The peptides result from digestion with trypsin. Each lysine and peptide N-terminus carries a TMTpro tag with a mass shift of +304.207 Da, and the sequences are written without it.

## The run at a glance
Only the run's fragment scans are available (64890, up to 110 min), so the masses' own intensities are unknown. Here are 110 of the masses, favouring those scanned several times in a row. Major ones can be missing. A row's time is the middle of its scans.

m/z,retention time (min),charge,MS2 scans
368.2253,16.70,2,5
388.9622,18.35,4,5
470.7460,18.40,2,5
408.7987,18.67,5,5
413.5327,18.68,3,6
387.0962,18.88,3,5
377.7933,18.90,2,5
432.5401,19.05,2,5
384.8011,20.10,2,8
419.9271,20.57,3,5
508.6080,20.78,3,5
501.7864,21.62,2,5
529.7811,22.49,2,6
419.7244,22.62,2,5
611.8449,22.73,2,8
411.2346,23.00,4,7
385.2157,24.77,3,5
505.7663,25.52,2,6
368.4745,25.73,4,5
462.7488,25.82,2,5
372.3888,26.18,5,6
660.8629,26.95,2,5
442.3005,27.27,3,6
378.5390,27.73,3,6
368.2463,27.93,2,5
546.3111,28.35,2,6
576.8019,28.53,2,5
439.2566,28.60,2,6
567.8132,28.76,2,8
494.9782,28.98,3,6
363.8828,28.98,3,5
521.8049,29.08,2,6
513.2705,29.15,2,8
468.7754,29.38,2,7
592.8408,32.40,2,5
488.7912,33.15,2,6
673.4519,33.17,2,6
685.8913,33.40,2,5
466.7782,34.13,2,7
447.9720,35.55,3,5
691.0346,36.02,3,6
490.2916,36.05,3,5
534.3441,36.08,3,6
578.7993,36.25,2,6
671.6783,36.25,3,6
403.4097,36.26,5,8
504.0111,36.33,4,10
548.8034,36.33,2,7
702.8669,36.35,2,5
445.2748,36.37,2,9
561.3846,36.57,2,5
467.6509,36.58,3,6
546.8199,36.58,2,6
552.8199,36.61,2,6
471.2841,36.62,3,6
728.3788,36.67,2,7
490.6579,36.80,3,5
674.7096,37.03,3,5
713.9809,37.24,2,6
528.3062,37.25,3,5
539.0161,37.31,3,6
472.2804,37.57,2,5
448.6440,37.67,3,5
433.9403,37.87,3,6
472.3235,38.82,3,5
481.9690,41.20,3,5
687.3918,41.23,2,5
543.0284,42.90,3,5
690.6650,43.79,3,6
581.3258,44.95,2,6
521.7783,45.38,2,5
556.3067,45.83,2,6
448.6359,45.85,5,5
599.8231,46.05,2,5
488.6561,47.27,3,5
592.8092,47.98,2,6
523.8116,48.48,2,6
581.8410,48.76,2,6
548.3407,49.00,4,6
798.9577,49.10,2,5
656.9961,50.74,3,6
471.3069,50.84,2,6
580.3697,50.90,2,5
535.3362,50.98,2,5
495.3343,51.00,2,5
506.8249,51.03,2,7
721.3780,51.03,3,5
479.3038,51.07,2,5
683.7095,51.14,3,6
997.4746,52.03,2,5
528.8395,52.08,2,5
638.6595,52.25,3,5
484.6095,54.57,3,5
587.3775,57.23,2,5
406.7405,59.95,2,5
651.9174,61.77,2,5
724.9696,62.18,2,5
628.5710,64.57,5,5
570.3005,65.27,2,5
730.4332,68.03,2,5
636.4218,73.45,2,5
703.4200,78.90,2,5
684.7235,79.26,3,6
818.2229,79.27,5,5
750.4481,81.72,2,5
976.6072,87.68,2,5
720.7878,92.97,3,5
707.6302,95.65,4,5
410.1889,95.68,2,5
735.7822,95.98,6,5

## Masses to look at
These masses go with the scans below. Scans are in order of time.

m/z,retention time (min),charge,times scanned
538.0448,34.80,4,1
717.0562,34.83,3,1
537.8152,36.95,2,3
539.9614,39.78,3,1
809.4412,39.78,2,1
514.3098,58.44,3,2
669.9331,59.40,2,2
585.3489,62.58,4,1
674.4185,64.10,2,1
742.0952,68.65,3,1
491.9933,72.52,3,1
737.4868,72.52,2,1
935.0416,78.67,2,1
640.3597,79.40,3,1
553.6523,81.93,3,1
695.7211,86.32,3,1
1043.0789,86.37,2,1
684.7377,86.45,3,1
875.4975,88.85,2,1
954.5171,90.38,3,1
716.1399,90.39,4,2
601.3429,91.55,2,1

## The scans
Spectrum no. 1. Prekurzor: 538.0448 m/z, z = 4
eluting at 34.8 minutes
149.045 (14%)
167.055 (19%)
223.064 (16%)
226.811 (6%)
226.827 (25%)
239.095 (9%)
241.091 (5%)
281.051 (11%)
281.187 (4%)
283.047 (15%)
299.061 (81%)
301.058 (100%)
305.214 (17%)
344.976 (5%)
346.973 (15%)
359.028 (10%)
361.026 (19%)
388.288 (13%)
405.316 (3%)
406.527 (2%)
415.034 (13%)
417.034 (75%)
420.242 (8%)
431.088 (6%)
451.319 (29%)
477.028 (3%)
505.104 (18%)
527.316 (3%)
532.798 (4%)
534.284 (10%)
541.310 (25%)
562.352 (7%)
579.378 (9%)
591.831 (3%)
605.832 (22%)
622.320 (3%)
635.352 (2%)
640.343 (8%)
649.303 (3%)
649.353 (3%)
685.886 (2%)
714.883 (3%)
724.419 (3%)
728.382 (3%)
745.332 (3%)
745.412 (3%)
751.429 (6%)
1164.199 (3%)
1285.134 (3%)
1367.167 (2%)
Putative IDs:
1. N(deam)NDKESTGDQK, 0.95
Explained peaks: y1 = 451.319, b4^2 = 541.310, b5^2 = 605.832, cleaved tag = 305.214, b2 = 534.284, y2 = 579.378, b1 = 420.242, b6-H2O^2 = 640.343, y2-NH3 = 562.352, y4 = 751.429, b4-NH3^2 = 532.798, b6^2 = 649.353, b8^2 = 728.382

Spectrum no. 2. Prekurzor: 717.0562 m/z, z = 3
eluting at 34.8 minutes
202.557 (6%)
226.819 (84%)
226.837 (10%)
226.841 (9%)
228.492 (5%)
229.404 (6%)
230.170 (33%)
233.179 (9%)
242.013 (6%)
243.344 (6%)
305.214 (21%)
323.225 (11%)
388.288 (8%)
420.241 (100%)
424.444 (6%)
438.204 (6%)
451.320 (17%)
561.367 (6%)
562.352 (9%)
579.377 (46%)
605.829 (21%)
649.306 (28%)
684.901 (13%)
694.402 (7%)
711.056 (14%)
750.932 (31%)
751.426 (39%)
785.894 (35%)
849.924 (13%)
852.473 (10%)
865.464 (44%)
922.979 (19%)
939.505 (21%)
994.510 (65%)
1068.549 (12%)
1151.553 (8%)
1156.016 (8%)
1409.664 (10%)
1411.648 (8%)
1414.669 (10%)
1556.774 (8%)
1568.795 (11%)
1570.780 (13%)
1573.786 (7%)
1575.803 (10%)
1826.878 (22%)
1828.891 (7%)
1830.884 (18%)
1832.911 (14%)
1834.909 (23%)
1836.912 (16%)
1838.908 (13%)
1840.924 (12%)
Same neutral mass as scan 1, in a different charge state and at about the same time. Recurring here: that scan's b1, b5^2, y1, y2 and y4.
Putative IDs:
1. N(deam)NDKESTGDQK, 0.99
Explained peaks: b1 = 420.241, y2 = 579.377, y10^2 = 865.464, y4 = 751.426, b9^2 = 785.894, y8^2 = 750.932, b3 = 649.306, cleaved tag = 305.214, b5^2 = 605.829, y6 = 939.505, y1 = 451.320, p-H2O^3 = 711.056, b9 = 1570.780, b10^2 = 849.924, y7 = 1068.549, y5 = 852.473, y2-NH3 = 562.352, y3 = 694.402, y2-H2O = 561.367

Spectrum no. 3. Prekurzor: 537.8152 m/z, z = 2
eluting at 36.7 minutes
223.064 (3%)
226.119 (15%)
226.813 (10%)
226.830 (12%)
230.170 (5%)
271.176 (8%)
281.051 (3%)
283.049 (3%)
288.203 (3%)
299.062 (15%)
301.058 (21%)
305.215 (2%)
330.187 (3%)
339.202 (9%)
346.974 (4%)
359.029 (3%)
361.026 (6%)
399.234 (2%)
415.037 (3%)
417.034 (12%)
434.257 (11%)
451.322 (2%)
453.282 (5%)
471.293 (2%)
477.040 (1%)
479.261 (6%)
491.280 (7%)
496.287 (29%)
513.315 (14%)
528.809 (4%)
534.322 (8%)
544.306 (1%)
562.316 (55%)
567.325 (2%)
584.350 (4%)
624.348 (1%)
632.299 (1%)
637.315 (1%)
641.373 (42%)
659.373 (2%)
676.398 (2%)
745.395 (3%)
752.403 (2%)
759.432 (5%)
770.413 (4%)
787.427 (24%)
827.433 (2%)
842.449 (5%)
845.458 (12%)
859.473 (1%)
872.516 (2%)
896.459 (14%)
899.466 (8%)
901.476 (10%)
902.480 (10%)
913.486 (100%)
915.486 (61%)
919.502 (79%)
Putative IDs:
1. EGAPQIR, 0.99
Explained peaks: b3 = 562.316, y6 = 641.373, y4-NH3 = 496.287, b5 = 787.427, int(GAP) = 226.119, y4 = 513.315, b1 = 434.257, int(PQI) = 339.202, a3 = 534.322, y2-NH3 = 271.176, b2 = 491.280, a5 = 759.432, p-H2O^2 = 528.809, y5 = 584.350, y2 = 288.203, cleaved tag = 305.215, y5-NH3 = 567.325, y3-NH3 = 399.234, b4 = 659.373, b3-H2O = 544.306, y6-NH3 = 624.348

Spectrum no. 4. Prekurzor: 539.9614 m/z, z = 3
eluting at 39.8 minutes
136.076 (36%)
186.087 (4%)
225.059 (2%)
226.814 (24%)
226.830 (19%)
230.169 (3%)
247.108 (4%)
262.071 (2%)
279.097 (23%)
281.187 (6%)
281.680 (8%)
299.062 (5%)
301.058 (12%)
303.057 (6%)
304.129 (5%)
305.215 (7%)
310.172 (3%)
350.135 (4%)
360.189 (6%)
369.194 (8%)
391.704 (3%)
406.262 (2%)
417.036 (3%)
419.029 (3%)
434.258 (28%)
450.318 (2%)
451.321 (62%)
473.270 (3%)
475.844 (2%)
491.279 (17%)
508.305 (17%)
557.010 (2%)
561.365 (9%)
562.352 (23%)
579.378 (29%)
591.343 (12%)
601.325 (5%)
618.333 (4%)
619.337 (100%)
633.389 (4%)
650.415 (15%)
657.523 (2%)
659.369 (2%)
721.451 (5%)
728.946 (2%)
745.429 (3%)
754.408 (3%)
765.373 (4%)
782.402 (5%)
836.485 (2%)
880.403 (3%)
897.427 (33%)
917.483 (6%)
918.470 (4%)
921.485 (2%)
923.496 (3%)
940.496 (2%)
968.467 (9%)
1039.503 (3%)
Putative IDs:
1. EGQYDAAQK, 0.99
Explained peaks: b3 = 619.337, y1 = 451.321, Y immonium = 136.076, b5 = 897.427, y2 = 579.378, b1 = 434.258, y2-NH3 = 562.352, int(YD) = 279.097, b2 = 491.279, y3 = 650.415, a3 = 591.343, b6 = 968.467, y2-H2O = 561.365, y2-NH3^2 = 281.680, cleaved tag = 305.215, b4 = 782.402, y4 = 721.451, b3-H2O = 601.325, int(YDA) = 350.135, y3-NH3 = 633.389, int(GQ) = 186.087, b4-NH3 = 765.373, a4 = 754.408, b7 = 1039.503, b2-H2O = 473.270, b5-NH3 = 880.403, y5 = 836.485, a1 = 406.262

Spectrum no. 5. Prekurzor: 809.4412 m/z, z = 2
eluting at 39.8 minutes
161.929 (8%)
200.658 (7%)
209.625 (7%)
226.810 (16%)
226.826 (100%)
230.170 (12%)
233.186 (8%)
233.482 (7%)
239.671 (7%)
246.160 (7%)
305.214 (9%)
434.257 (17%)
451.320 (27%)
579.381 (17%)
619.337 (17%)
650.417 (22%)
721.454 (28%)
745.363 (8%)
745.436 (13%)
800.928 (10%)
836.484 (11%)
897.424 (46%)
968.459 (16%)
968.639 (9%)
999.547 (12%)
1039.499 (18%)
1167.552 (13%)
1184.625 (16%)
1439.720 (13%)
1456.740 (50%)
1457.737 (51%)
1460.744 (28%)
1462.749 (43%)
The same neutral mass as scan 4, at another charge and at about the same time. Recurring here: that scan's b5, b6, b7, y1, y2, y3, y4 and y5.
Putative IDs:
1. EGQYDAAQK, 0.99
Explained peaks: b5 = 897.424, y4 = 721.454, y1 = 451.320, y3 = 650.417, b7 = 1039.499, y2 = 579.381, b3 = 619.337, b1 = 434.257, b6 = 968.459, y8 = 1184.625, b8 = 1167.552, y6 = 999.547, y5 = 836.484, p-NH3^2 = 800.928, cleaved tag = 305.214

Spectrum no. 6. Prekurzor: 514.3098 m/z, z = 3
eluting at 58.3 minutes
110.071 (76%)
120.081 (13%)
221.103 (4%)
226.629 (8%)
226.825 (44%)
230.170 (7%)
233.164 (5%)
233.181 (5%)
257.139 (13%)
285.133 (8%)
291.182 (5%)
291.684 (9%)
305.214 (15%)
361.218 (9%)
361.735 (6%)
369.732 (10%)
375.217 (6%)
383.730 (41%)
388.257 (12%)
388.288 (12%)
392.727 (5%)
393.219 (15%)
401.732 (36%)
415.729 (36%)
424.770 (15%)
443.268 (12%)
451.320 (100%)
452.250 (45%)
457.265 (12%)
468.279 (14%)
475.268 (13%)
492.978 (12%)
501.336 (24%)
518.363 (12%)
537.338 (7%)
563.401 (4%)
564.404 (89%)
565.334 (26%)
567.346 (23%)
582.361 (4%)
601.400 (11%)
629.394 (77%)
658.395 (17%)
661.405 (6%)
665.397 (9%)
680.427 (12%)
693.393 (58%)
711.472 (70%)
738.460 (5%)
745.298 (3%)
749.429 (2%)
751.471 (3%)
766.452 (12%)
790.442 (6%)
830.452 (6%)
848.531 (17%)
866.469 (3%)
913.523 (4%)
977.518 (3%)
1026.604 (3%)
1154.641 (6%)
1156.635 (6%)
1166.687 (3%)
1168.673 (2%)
Putative IDs:
1. M(ox)LQHFIK, 0.99
Explained peaks: y1 = 451.320, y2 = 564.404, b3-CH4SO = 629.394, H immonium = 110.071, y3 = 711.472, b3 = 693.393, b1 = 452.250, b4^2 = 415.729, b2 = 565.334, b2-CH4SO = 501.336, y4 = 848.531, cleaved tag = 305.214, y4^2 = 424.770, F immonium = 120.081, int(HF-CO) = 257.139, p-CH4SO^3 = 492.978, b4-CH4SO = 766.452, a3 = 665.397, int(HF) = 285.133, a2 = 537.338, b4 = 830.452, b5-CH4SO = 913.523, b6-CH4SO = 1026.604, b5 = 977.518

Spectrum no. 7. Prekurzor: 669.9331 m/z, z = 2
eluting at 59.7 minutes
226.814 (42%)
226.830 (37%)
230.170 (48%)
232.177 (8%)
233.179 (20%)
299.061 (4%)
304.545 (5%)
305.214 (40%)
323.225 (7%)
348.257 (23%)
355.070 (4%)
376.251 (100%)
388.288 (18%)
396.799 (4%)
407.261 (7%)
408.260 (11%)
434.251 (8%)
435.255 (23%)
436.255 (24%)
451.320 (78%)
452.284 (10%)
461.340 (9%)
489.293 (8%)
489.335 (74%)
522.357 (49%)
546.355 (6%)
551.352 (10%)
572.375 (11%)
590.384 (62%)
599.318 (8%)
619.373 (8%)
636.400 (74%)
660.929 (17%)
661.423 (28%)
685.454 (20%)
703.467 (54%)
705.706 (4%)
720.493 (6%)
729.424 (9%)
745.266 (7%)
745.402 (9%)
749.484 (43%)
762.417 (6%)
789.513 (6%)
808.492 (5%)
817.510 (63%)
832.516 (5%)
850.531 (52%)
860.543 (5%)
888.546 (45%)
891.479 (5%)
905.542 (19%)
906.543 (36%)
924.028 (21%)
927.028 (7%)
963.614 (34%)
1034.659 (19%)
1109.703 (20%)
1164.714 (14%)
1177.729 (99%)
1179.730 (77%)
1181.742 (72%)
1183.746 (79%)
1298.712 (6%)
Putative IDs:
1. ALTLNAK, 0.99
Explained peaks: b1 = 376.251, y1 = 451.320, b2 = 489.335, y3 = 636.400, b5 = 817.510, b3 = 590.384, b4 = 703.467, y5 = 850.531, y2 = 522.357, b6 = 888.546, y4 = 749.484, cleaved tag = 305.214, y6 = 963.614, p-NH3^2 = 661.423, a1 = 348.257, b4-H2O = 685.454, p-H2O^2 = 660.929, b3-H2O = 572.375, a2 = 461.340, y3-NH3 = 619.373, a5 = 789.513, y5-H2O = 832.516

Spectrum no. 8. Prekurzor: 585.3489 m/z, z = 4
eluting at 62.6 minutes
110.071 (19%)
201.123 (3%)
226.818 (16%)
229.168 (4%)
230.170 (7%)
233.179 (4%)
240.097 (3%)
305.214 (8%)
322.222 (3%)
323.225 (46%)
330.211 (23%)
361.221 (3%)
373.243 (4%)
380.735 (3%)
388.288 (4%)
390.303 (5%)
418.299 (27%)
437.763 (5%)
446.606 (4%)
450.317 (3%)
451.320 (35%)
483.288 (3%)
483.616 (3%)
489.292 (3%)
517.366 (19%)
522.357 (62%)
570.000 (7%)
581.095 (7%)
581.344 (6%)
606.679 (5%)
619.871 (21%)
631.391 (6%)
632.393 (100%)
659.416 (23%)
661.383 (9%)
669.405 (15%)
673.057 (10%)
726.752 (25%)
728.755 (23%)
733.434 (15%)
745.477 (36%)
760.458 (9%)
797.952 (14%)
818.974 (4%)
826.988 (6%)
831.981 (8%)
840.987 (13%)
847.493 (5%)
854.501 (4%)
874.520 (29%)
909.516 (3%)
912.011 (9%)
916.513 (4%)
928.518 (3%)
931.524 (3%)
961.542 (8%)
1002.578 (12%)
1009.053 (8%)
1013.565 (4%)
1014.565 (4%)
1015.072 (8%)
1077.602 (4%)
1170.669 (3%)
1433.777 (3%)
Putative IDs: no peptide assigned

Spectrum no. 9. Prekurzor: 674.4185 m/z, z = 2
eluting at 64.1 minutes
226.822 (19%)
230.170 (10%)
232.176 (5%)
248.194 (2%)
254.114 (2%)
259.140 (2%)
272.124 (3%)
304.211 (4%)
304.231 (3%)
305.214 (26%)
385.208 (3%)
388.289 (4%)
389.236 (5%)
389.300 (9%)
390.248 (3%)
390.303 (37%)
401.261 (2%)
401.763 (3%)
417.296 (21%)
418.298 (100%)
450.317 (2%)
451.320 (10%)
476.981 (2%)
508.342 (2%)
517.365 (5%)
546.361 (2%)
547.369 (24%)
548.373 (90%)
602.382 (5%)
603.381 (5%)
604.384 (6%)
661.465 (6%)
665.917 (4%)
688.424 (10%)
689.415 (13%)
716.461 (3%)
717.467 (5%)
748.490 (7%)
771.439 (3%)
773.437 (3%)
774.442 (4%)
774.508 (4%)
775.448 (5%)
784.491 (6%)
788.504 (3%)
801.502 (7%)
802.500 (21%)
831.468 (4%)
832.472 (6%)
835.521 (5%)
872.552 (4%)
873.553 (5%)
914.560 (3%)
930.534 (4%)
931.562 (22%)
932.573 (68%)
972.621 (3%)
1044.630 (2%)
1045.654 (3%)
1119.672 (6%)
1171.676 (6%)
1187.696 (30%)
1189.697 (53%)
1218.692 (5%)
Putative IDs:
1. LVGNLAVTTR, 0.99
Explained peaks: b1 = 418.298, a1 = 390.303, cleaved tag = 305.214, b4 = 688.424, b5 = 801.502, b5-NH3 = 784.491, b6 isotope = 873.553, b2 = 517.365, b6 = 872.552, y8 = 831.468, y9 = 930.534, y7 = 774.442, y2-NH3 = 259.140

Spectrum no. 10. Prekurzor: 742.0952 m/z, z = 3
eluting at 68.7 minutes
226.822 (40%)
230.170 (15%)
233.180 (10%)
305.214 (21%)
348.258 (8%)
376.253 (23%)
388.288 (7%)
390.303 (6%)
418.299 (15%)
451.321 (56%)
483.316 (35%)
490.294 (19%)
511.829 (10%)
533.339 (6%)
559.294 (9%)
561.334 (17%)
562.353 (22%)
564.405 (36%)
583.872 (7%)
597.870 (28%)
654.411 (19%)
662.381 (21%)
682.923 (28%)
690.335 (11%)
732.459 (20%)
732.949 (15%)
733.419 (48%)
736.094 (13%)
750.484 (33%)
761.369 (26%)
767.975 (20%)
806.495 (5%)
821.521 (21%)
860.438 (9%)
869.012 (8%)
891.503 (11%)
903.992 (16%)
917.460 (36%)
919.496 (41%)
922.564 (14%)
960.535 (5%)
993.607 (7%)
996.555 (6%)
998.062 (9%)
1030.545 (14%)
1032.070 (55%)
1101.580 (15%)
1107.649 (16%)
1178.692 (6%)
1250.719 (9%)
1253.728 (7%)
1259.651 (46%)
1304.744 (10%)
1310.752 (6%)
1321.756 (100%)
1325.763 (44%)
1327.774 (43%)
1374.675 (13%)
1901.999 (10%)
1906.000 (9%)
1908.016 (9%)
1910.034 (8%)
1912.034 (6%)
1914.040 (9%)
Putative IDs:
1. IKDGTALGVAMANAAGR, 0.99
Explained peaks: y14 = 1259.651, y10 = 917.460, b3^2 = 483.316, b6^2 = 597.870, b8^2 = 682.923, y8 = 761.369, b5^2 = 562.353, cleaved tag = 305.214, b9^2 = 732.459, b10^2 = 767.975, b7^2 = 654.411, y16^2 = 903.992, b1 = 418.299, y12 = 1101.580, y11 = 1030.545, y15 = 1374.675, p-H2O^3 = 736.094, y7 = 690.335, b4^2 = 511.829, y6 = 559.294, y9 = 860.438, b12^2 = 869.012, a1 = 390.303
Probably co-isolated: ANATAWLK, 2+, precursor 741.95. Ions: y1 = 451.321, b2 = 490.294, b3 = 561.334, y2 = 564.405, b4 = 662.381, b5 = 733.419, y3 = 750.484, y4 = 821.521, b6 = 919.496, y5 = 922.564, y6 = 993.607, y7 = 1107.649

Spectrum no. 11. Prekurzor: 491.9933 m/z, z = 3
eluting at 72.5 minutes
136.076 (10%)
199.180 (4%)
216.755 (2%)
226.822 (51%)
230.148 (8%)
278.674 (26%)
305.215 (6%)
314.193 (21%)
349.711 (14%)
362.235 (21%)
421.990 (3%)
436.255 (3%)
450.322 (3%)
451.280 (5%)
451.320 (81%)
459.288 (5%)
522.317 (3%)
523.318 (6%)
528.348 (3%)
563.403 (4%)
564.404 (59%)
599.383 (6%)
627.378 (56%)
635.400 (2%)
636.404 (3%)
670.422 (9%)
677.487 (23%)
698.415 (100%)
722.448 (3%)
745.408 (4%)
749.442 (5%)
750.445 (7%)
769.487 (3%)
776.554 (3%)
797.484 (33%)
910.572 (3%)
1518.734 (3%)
Putative IDs:
1. HLLELIK, 0.40
2. HILELLK, 0.40
3. something else, 0.20
These differ only by I and L, which have the same mass.
Explained peaks, taking the likeliest candidate: y1 = 451.320, y2 = 564.404, b4 = 797.484, y3 = 677.487, cleaved tag = 305.215, a4 = 769.487, b5 = 910.572

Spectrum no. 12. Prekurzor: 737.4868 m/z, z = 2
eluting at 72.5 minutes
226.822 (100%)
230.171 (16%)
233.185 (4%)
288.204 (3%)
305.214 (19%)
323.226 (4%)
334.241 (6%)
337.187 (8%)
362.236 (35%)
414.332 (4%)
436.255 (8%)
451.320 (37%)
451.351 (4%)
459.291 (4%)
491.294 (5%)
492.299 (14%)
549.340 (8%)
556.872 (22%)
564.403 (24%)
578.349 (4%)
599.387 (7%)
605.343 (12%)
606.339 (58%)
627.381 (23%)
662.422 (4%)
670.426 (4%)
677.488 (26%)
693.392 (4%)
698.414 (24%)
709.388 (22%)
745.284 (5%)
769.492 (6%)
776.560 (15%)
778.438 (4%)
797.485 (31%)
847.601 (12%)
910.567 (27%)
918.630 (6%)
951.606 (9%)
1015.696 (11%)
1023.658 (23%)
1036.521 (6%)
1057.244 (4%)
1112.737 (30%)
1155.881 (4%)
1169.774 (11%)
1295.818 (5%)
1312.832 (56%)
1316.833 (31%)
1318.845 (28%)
Putative IDs:
1. HLLELIK, 0.40
2. HILELLK, 0.40
3. something else, 0.20
These differ only by I and L, which have the same mass.
Explained peaks, taking the likeliest candidate: y1 = 451.320, b4 = 797.485, b5 = 910.567, y3 = 677.488, y2 = 564.403, b6 = 1023.658, cleaved tag = 305.214, a4 = 769.492

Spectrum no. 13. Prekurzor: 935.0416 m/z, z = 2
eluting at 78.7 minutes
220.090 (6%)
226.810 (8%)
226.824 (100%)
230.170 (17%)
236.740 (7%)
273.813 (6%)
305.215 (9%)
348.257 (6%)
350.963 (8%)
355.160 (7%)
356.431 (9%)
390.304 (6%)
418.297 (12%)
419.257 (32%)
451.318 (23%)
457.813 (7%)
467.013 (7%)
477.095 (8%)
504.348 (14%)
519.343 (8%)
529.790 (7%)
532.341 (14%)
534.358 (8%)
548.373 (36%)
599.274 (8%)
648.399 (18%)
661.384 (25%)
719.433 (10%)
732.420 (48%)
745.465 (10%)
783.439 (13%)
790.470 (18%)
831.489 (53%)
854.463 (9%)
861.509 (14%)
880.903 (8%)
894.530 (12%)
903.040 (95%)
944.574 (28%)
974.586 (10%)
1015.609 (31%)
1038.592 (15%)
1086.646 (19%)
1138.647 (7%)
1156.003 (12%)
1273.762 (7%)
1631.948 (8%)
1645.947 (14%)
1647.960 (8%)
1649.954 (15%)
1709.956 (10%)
Putative IDs:
1. NIEAVLAASNMK, 0.85
2. something else, 0.15
Explained peaks: b5 = 831.489, b4 = 732.420, b1 = 419.257, b7 = 1015.609, b6 = 944.574, b3 = 661.384, y1 = 451.318, b8 = 1086.646, y7 = 1038.592, a2 = 504.348, b2 = 532.341, y4 = 783.439, y5 = 854.463, cleaved tag = 305.215

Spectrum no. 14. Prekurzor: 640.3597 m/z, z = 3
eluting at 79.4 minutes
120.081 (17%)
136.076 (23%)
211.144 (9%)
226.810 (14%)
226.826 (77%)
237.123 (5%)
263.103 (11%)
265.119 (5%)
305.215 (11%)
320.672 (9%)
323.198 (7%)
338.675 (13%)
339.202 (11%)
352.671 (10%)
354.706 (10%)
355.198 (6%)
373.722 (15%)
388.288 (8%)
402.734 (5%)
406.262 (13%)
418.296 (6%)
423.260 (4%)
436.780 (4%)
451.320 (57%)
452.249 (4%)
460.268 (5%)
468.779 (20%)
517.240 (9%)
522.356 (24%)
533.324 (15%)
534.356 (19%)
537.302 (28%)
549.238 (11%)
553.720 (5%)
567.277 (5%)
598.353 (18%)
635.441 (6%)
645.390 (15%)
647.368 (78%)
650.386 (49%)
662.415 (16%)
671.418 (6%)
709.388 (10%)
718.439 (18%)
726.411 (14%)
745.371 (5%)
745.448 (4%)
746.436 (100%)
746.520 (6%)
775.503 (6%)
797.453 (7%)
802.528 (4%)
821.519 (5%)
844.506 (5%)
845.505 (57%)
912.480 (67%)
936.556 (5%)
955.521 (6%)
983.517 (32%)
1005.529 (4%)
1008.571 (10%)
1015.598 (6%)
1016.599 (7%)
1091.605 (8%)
Putative IDs:
1. TMLFDAPLQM(ox)K, 0.99
Explained peaks: b5 = 912.480, y1 = 451.320, b3 = 650.386, b6 = 983.517, b2 = 537.302, y5^2 = 468.779, y2-CH4SO = 534.356, y2 = 598.353, F immonium = 120.081, y3-CH4SO = 662.415, y3 = 726.411, b1 = 406.262, cleaved tag = 305.215, int(PLQ) = 339.202, y3-NH3 = 709.388, b4 = 797.453, y4-CH4SO = 775.503, y3-NH3^2 = 355.198, a6 = 955.521, y5-NH3^2 = 460.268, y5 = 936.556, y5-CH4SO^2 = 436.780

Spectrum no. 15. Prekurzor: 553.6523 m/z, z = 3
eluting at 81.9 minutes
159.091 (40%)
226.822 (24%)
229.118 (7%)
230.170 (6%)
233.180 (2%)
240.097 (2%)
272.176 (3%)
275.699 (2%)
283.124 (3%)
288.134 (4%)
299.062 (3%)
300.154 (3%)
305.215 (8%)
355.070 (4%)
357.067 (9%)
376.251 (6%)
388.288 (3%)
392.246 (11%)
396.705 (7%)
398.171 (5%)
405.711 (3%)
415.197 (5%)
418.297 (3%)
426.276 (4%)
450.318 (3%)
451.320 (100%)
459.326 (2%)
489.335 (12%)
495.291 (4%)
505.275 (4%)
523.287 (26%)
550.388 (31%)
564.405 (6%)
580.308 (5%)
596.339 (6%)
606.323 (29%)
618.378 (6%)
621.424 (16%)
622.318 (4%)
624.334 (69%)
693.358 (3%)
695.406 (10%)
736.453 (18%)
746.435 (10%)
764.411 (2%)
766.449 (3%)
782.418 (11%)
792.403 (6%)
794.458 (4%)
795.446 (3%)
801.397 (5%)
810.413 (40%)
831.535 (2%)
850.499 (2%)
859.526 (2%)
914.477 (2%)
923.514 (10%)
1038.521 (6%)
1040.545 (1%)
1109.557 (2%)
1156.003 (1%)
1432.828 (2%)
Putative IDs:
1. SMTWLDAVK, 0.99
Explained peaks: y1 = 451.320, b3 = 624.334, b4 = 810.413, W immonium = 159.091, y2 = 550.388, b3-H2O = 606.323, b2 = 523.287, y4 = 736.453, y3 = 621.424, b1 = 392.246, a4 = 782.418, cleaved tag = 305.215, int(LD) = 229.118, a3 = 596.339, b6 = 1038.521, b4-H2O = 792.403, int(WLD) = 415.197, a2 = 495.291, b2-H2O = 505.275, int(TW) = 288.134, int(LDA) = 300.154, b7 = 1109.557, y2^2 = 275.699

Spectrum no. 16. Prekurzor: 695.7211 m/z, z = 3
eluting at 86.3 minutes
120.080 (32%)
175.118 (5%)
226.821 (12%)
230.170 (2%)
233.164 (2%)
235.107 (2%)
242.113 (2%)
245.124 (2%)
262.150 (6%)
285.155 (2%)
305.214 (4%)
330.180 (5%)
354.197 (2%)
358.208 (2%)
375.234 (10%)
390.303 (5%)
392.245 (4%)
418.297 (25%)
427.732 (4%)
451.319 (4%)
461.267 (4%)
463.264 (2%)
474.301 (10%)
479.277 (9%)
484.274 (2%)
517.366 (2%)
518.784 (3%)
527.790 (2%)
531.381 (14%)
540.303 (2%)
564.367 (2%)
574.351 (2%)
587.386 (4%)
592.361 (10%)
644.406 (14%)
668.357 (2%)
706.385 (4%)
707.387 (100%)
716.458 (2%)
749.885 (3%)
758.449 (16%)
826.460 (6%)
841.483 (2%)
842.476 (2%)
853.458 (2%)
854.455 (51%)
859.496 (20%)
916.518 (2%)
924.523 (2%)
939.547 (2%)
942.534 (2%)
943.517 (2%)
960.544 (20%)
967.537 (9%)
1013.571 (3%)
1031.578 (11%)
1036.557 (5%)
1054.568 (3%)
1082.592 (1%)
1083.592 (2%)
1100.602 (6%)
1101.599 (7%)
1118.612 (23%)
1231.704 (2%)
Putative IDs:
1. SSLDFLSATTNGLVLSR, 0.99
Explained peaks: b4 = 707.387, b5 = 854.455, F immonium = 120.080, y11 = 1118.612, y8 = 859.496, y9 = 960.544, y7 = 758.449, y6 = 644.406, y10 = 1031.578, y4 = 474.301, y3 = 375.234, b3 = 592.361, b2 = 479.277, b6 = 967.537, y11-H2O isotope = 1101.599, a5 = 826.460, y2 = 262.150, y11-H2O = 1100.602, b7-H2O = 1036.557, y1 = 175.118, cleaved tag = 305.214, b2-H2O = 461.267, b1 = 392.245, y5 = 587.386, b7 = 1054.568, y10-H2O = 1013.571, y8-NH3 = 842.476, y12 = 1231.704, int(NGL) = 285.155, y3-NH3 = 358.208, y9-NH3 = 943.517, a6 = 939.547, a3 = 564.367, y2-NH3 = 245.124, y9-H2O = 942.534, y8-H2O = 841.483, b3-H2O = 574.351

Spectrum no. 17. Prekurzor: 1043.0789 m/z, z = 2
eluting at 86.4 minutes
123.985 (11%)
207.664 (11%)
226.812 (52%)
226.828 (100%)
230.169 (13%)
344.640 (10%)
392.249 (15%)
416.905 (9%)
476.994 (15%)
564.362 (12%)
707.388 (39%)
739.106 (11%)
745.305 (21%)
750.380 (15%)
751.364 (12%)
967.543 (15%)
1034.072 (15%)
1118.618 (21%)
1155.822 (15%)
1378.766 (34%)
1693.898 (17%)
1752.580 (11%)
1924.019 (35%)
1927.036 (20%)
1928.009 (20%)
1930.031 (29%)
The same neutral mass as scan 16, at another charge and at about the same time. Shared peaks include scan 16's b1, b4, b6 and y11.
Putative IDs:
1. SSLDFLSATTNGLVLSR, 0.60
2. something else, 0.40
Explained peaks: b4 = 707.388, y13 = 1378.766, y11 = 1118.618, y16 = 1693.898, b6 = 967.543, b1 = 392.249, p-H2O^2 = 1034.072, a3 = 564.362

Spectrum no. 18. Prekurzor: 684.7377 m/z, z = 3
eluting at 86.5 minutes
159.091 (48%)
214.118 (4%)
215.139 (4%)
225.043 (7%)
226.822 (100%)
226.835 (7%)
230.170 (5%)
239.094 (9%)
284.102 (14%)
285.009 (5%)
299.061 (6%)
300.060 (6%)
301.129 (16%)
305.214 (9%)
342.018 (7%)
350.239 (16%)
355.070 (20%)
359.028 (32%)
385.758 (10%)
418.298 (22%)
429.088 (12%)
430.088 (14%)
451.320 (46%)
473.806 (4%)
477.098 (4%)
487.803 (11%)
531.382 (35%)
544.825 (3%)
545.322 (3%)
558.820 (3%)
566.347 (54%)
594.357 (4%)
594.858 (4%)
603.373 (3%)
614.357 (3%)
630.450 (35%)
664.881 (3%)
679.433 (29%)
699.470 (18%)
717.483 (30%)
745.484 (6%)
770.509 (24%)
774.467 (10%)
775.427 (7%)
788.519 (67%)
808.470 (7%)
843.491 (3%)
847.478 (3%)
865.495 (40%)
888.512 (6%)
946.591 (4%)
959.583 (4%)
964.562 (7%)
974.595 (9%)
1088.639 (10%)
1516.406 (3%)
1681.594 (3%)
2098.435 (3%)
Putative IDs:
1. IIVSAWNVGELDK, 0.99
Explained peaks: b5 = 788.519, y2 = 566.347, W immonium = 159.091, y1 = 451.320, y5 = 865.495, b3 = 630.450, b2 = 531.382, b4 = 717.483, y3 = 679.433, b5-H2O = 770.509, b1 = 418.298, b4-H2O = 699.470, int(WN) = 301.129, b7 = 1088.639, cleaved tag = 305.214, b6 = 974.595, y6 = 964.562, y4 = 808.470, int(NV) = 214.118, y5-H2O = 847.478

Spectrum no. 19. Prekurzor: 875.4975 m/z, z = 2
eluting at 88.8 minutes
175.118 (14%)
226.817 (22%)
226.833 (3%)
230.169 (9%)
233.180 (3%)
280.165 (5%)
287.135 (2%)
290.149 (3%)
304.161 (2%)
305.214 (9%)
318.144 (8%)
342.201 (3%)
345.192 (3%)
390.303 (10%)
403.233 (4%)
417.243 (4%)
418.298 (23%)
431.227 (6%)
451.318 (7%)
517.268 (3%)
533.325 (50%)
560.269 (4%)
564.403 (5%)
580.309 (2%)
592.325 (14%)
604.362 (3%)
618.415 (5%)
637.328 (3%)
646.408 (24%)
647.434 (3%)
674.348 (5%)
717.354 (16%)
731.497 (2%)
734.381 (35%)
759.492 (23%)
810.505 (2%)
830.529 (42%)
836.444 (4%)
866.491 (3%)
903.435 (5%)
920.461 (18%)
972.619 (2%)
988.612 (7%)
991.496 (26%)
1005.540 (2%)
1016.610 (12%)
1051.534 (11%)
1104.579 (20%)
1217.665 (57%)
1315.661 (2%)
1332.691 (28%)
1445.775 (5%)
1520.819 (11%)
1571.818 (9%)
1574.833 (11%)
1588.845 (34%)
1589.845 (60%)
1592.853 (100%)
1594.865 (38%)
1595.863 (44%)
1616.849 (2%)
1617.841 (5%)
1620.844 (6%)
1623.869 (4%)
Putative IDs:
1. LDIIAWPGYIER, 0.99
Explained peaks: y10 = 1217.665, b2 = 533.325, b5 = 830.529, y6 = 734.381, y11 = 1332.691, y8 = 991.496, b3 = 646.408, b4 = 759.492, b1 = 418.298, y9 = 1104.579, y7 = 920.461, y6-NH3 = 717.354, y1 = 175.118, b6 = 1016.610, a1 = 390.303, cleaved tag = 305.214, int(PGY) = 318.144, a6 = 988.612, int(PGYI) = 431.227, y7-NH3 = 903.435, a3 = 618.415, y3 = 417.243, int(PGYIE) = 560.269, y5 = 637.328, int(DII) = 342.201, p-H2O^2 = 866.491, a4 = 731.497, y11-NH3 = 1315.661, y4 = 580.309, y2 = 304.161, y2-NH3 = 287.135
Probably co-isolated: TGEPFTNPVTVGIMYM(ox)LK, 3+, precursor 874.81. Ions: y1 = 451.318, y2 = 564.403, b3 = 592.325, b5 = 836.444, y5 = 1005.540, b7 = 1051.534

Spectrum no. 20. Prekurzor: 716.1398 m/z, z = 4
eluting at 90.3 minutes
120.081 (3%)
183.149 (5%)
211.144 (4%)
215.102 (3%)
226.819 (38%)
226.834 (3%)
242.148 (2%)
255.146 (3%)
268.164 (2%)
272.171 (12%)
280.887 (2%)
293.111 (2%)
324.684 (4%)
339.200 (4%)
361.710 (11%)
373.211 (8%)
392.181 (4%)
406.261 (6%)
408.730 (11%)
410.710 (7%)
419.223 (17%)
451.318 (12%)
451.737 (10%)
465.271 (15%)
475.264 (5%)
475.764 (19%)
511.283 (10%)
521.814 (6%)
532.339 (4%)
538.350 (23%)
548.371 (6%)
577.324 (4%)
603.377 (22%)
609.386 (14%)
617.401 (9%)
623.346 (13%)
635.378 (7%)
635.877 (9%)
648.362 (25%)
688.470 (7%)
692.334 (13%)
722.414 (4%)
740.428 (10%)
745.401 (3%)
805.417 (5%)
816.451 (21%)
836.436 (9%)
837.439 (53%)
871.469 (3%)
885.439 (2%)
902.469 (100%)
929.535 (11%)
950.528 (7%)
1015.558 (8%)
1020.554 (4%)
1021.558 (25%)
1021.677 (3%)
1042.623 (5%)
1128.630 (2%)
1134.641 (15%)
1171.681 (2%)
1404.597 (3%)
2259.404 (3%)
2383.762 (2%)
Putative IDs:
1. TGNAPAILQVYEVGTATMMASK, 0.60
2. TGNAPALLQVYEVGTATMMASK, 0.35
These differ only by I and L, which have the same mass.
Explained peaks, taking the likeliest candidate: b4 = 648.362, y2 = 538.350, b6 = 816.451, y3 = 609.386, y1 = 451.318, b7 = 929.535, y4-H2O^2 = 361.710, y4 = 740.428, b1 = 406.261, b8 = 1042.623, b3 = 577.324, y4-H2O = 722.414, int(VYE) = 392.181, y5 = 871.469
Probably co-isolated: FGNVDLALIPIGAYEPR, 3+, precursor 717.07. Ions: y2 = 272.171, b3 = 623.346, y6 = 692.334, y7 = 805.417, b5 = 837.439, y8 = 902.469, b6 = 950.528, y9 = 1015.558, b7 = 1021.558, b8 = 1134.641

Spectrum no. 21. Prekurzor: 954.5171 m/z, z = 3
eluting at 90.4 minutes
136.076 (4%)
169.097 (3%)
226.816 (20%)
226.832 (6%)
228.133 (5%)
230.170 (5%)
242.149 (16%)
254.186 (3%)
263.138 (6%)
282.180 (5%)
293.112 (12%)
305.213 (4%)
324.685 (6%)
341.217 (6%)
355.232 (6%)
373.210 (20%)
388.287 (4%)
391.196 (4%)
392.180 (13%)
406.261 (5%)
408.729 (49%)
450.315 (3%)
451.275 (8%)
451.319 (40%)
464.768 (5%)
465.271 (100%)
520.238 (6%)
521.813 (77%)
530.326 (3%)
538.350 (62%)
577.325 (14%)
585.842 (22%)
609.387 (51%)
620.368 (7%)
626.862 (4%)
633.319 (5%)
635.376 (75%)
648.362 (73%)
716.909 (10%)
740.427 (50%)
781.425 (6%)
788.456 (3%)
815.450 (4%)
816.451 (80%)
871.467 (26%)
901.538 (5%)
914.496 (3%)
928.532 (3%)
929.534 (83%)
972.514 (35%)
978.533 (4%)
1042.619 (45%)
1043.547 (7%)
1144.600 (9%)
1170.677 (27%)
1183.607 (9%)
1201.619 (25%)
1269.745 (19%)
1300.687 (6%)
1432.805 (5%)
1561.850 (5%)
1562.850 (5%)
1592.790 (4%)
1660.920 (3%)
Putative IDs:
1. TGNAPAILQVYEVGTATMMASK, 0.60
2. TGNAPALLQVYEVGTATMMASK, 0.35
These differ only by I and L, which have the same mass.
Explained peaks, taking the likeliest candidate: b7 = 929.534, b6 = 816.451, b4 = 648.362, y2 = 538.350, y3 = 609.387, y4 = 740.427, b8 = 1042.619, y1 = 451.319, y6 = 972.514, b9 = 1170.677, y5 = 871.467, y9 = 1201.619, b10 = 1269.745, int(LQ) = 242.149, b3 = 577.325, int(VYE) = 392.180, int(YE) = 293.112, y9-H2O = 1183.607, y8 = 1144.600, y7 = 1043.547, a4 = 620.368, int(ILQ) = 355.232, y10 = 1300.687, int(LQV) = 341.217, int(QVYE) = 520.238, int(VY) = 263.138, b12 isotope = 1562.850, b11 = 1432.805, b1 = 406.261, a7 = 901.538, b12 = 1561.850, int(QV) = 228.133, int(PAI) = 282.180, cleaved tag = 305.213, Y immonium = 136.076, int(QVY) = 391.196, y12 = 1592.790, int(AP) = 169.097, b13 = 1660.920, a6 = 788.456

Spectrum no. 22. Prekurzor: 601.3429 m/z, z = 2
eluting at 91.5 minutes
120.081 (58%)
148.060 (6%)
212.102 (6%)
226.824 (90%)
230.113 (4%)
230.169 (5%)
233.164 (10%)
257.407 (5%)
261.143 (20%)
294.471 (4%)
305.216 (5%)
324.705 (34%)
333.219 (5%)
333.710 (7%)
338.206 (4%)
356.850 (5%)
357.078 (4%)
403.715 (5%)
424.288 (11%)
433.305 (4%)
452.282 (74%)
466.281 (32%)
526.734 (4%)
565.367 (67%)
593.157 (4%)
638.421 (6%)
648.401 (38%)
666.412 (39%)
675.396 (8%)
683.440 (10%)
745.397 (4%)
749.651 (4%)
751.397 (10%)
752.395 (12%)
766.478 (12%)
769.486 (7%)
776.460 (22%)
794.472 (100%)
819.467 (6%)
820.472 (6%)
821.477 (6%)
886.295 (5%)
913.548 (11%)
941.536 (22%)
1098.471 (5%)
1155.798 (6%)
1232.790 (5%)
Putative IDs:
1. FITQFLE, 0.99
Explained peaks: b4 = 794.472, b1 = 452.282, b2 = 565.367, F immonium = 120.081, b3 = 666.412, b3-H2O = 648.401, b4-H2O = 776.460, b5 = 941.536, y2 = 261.143, a4 = 766.478, a1 = 424.288, a5 = 913.548, a3 = 638.421, y1 = 148.060, int(TQ-H2O) = 212.102, cleaved tag = 305.216, int(TQ) = 230.113

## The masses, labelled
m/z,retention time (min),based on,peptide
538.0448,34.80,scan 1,N(deam)NDKESTGDQK
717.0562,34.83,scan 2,N(deam)NDKESTGDQK
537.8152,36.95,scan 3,EGAPQIR
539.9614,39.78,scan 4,EGQYDAAQK
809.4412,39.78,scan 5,EGQYDAAQK
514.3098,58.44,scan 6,M(ox)LQHFIK
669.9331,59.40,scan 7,ALTLNAK
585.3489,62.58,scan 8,unlabelled
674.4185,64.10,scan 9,LVGNLAVTTR
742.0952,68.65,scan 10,IKDGTALGVAMANAAGR
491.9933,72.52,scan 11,HLLELIK (I or L uncertain)
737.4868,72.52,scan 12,HLLELIK (only a guess)
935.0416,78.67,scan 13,NIEAVLAASNMK
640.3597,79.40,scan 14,TMLFDAPLQM(ox)K
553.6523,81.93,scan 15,SMTWLDAVK
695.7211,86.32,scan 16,SSLDFLSATTNGLVLSR
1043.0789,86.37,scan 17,SSLDFLSATTNGLVLSR (uncertain)
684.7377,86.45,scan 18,IIVSAWNVGELDK
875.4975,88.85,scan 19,LDIIAWPGYIER
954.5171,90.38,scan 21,TGNAPAILQVYEVGTATMMASK (I or L uncertain)
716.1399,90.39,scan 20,TGNAPAILQVYEVGTATMMASK (I or L uncertain)
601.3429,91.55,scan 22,FITQFLE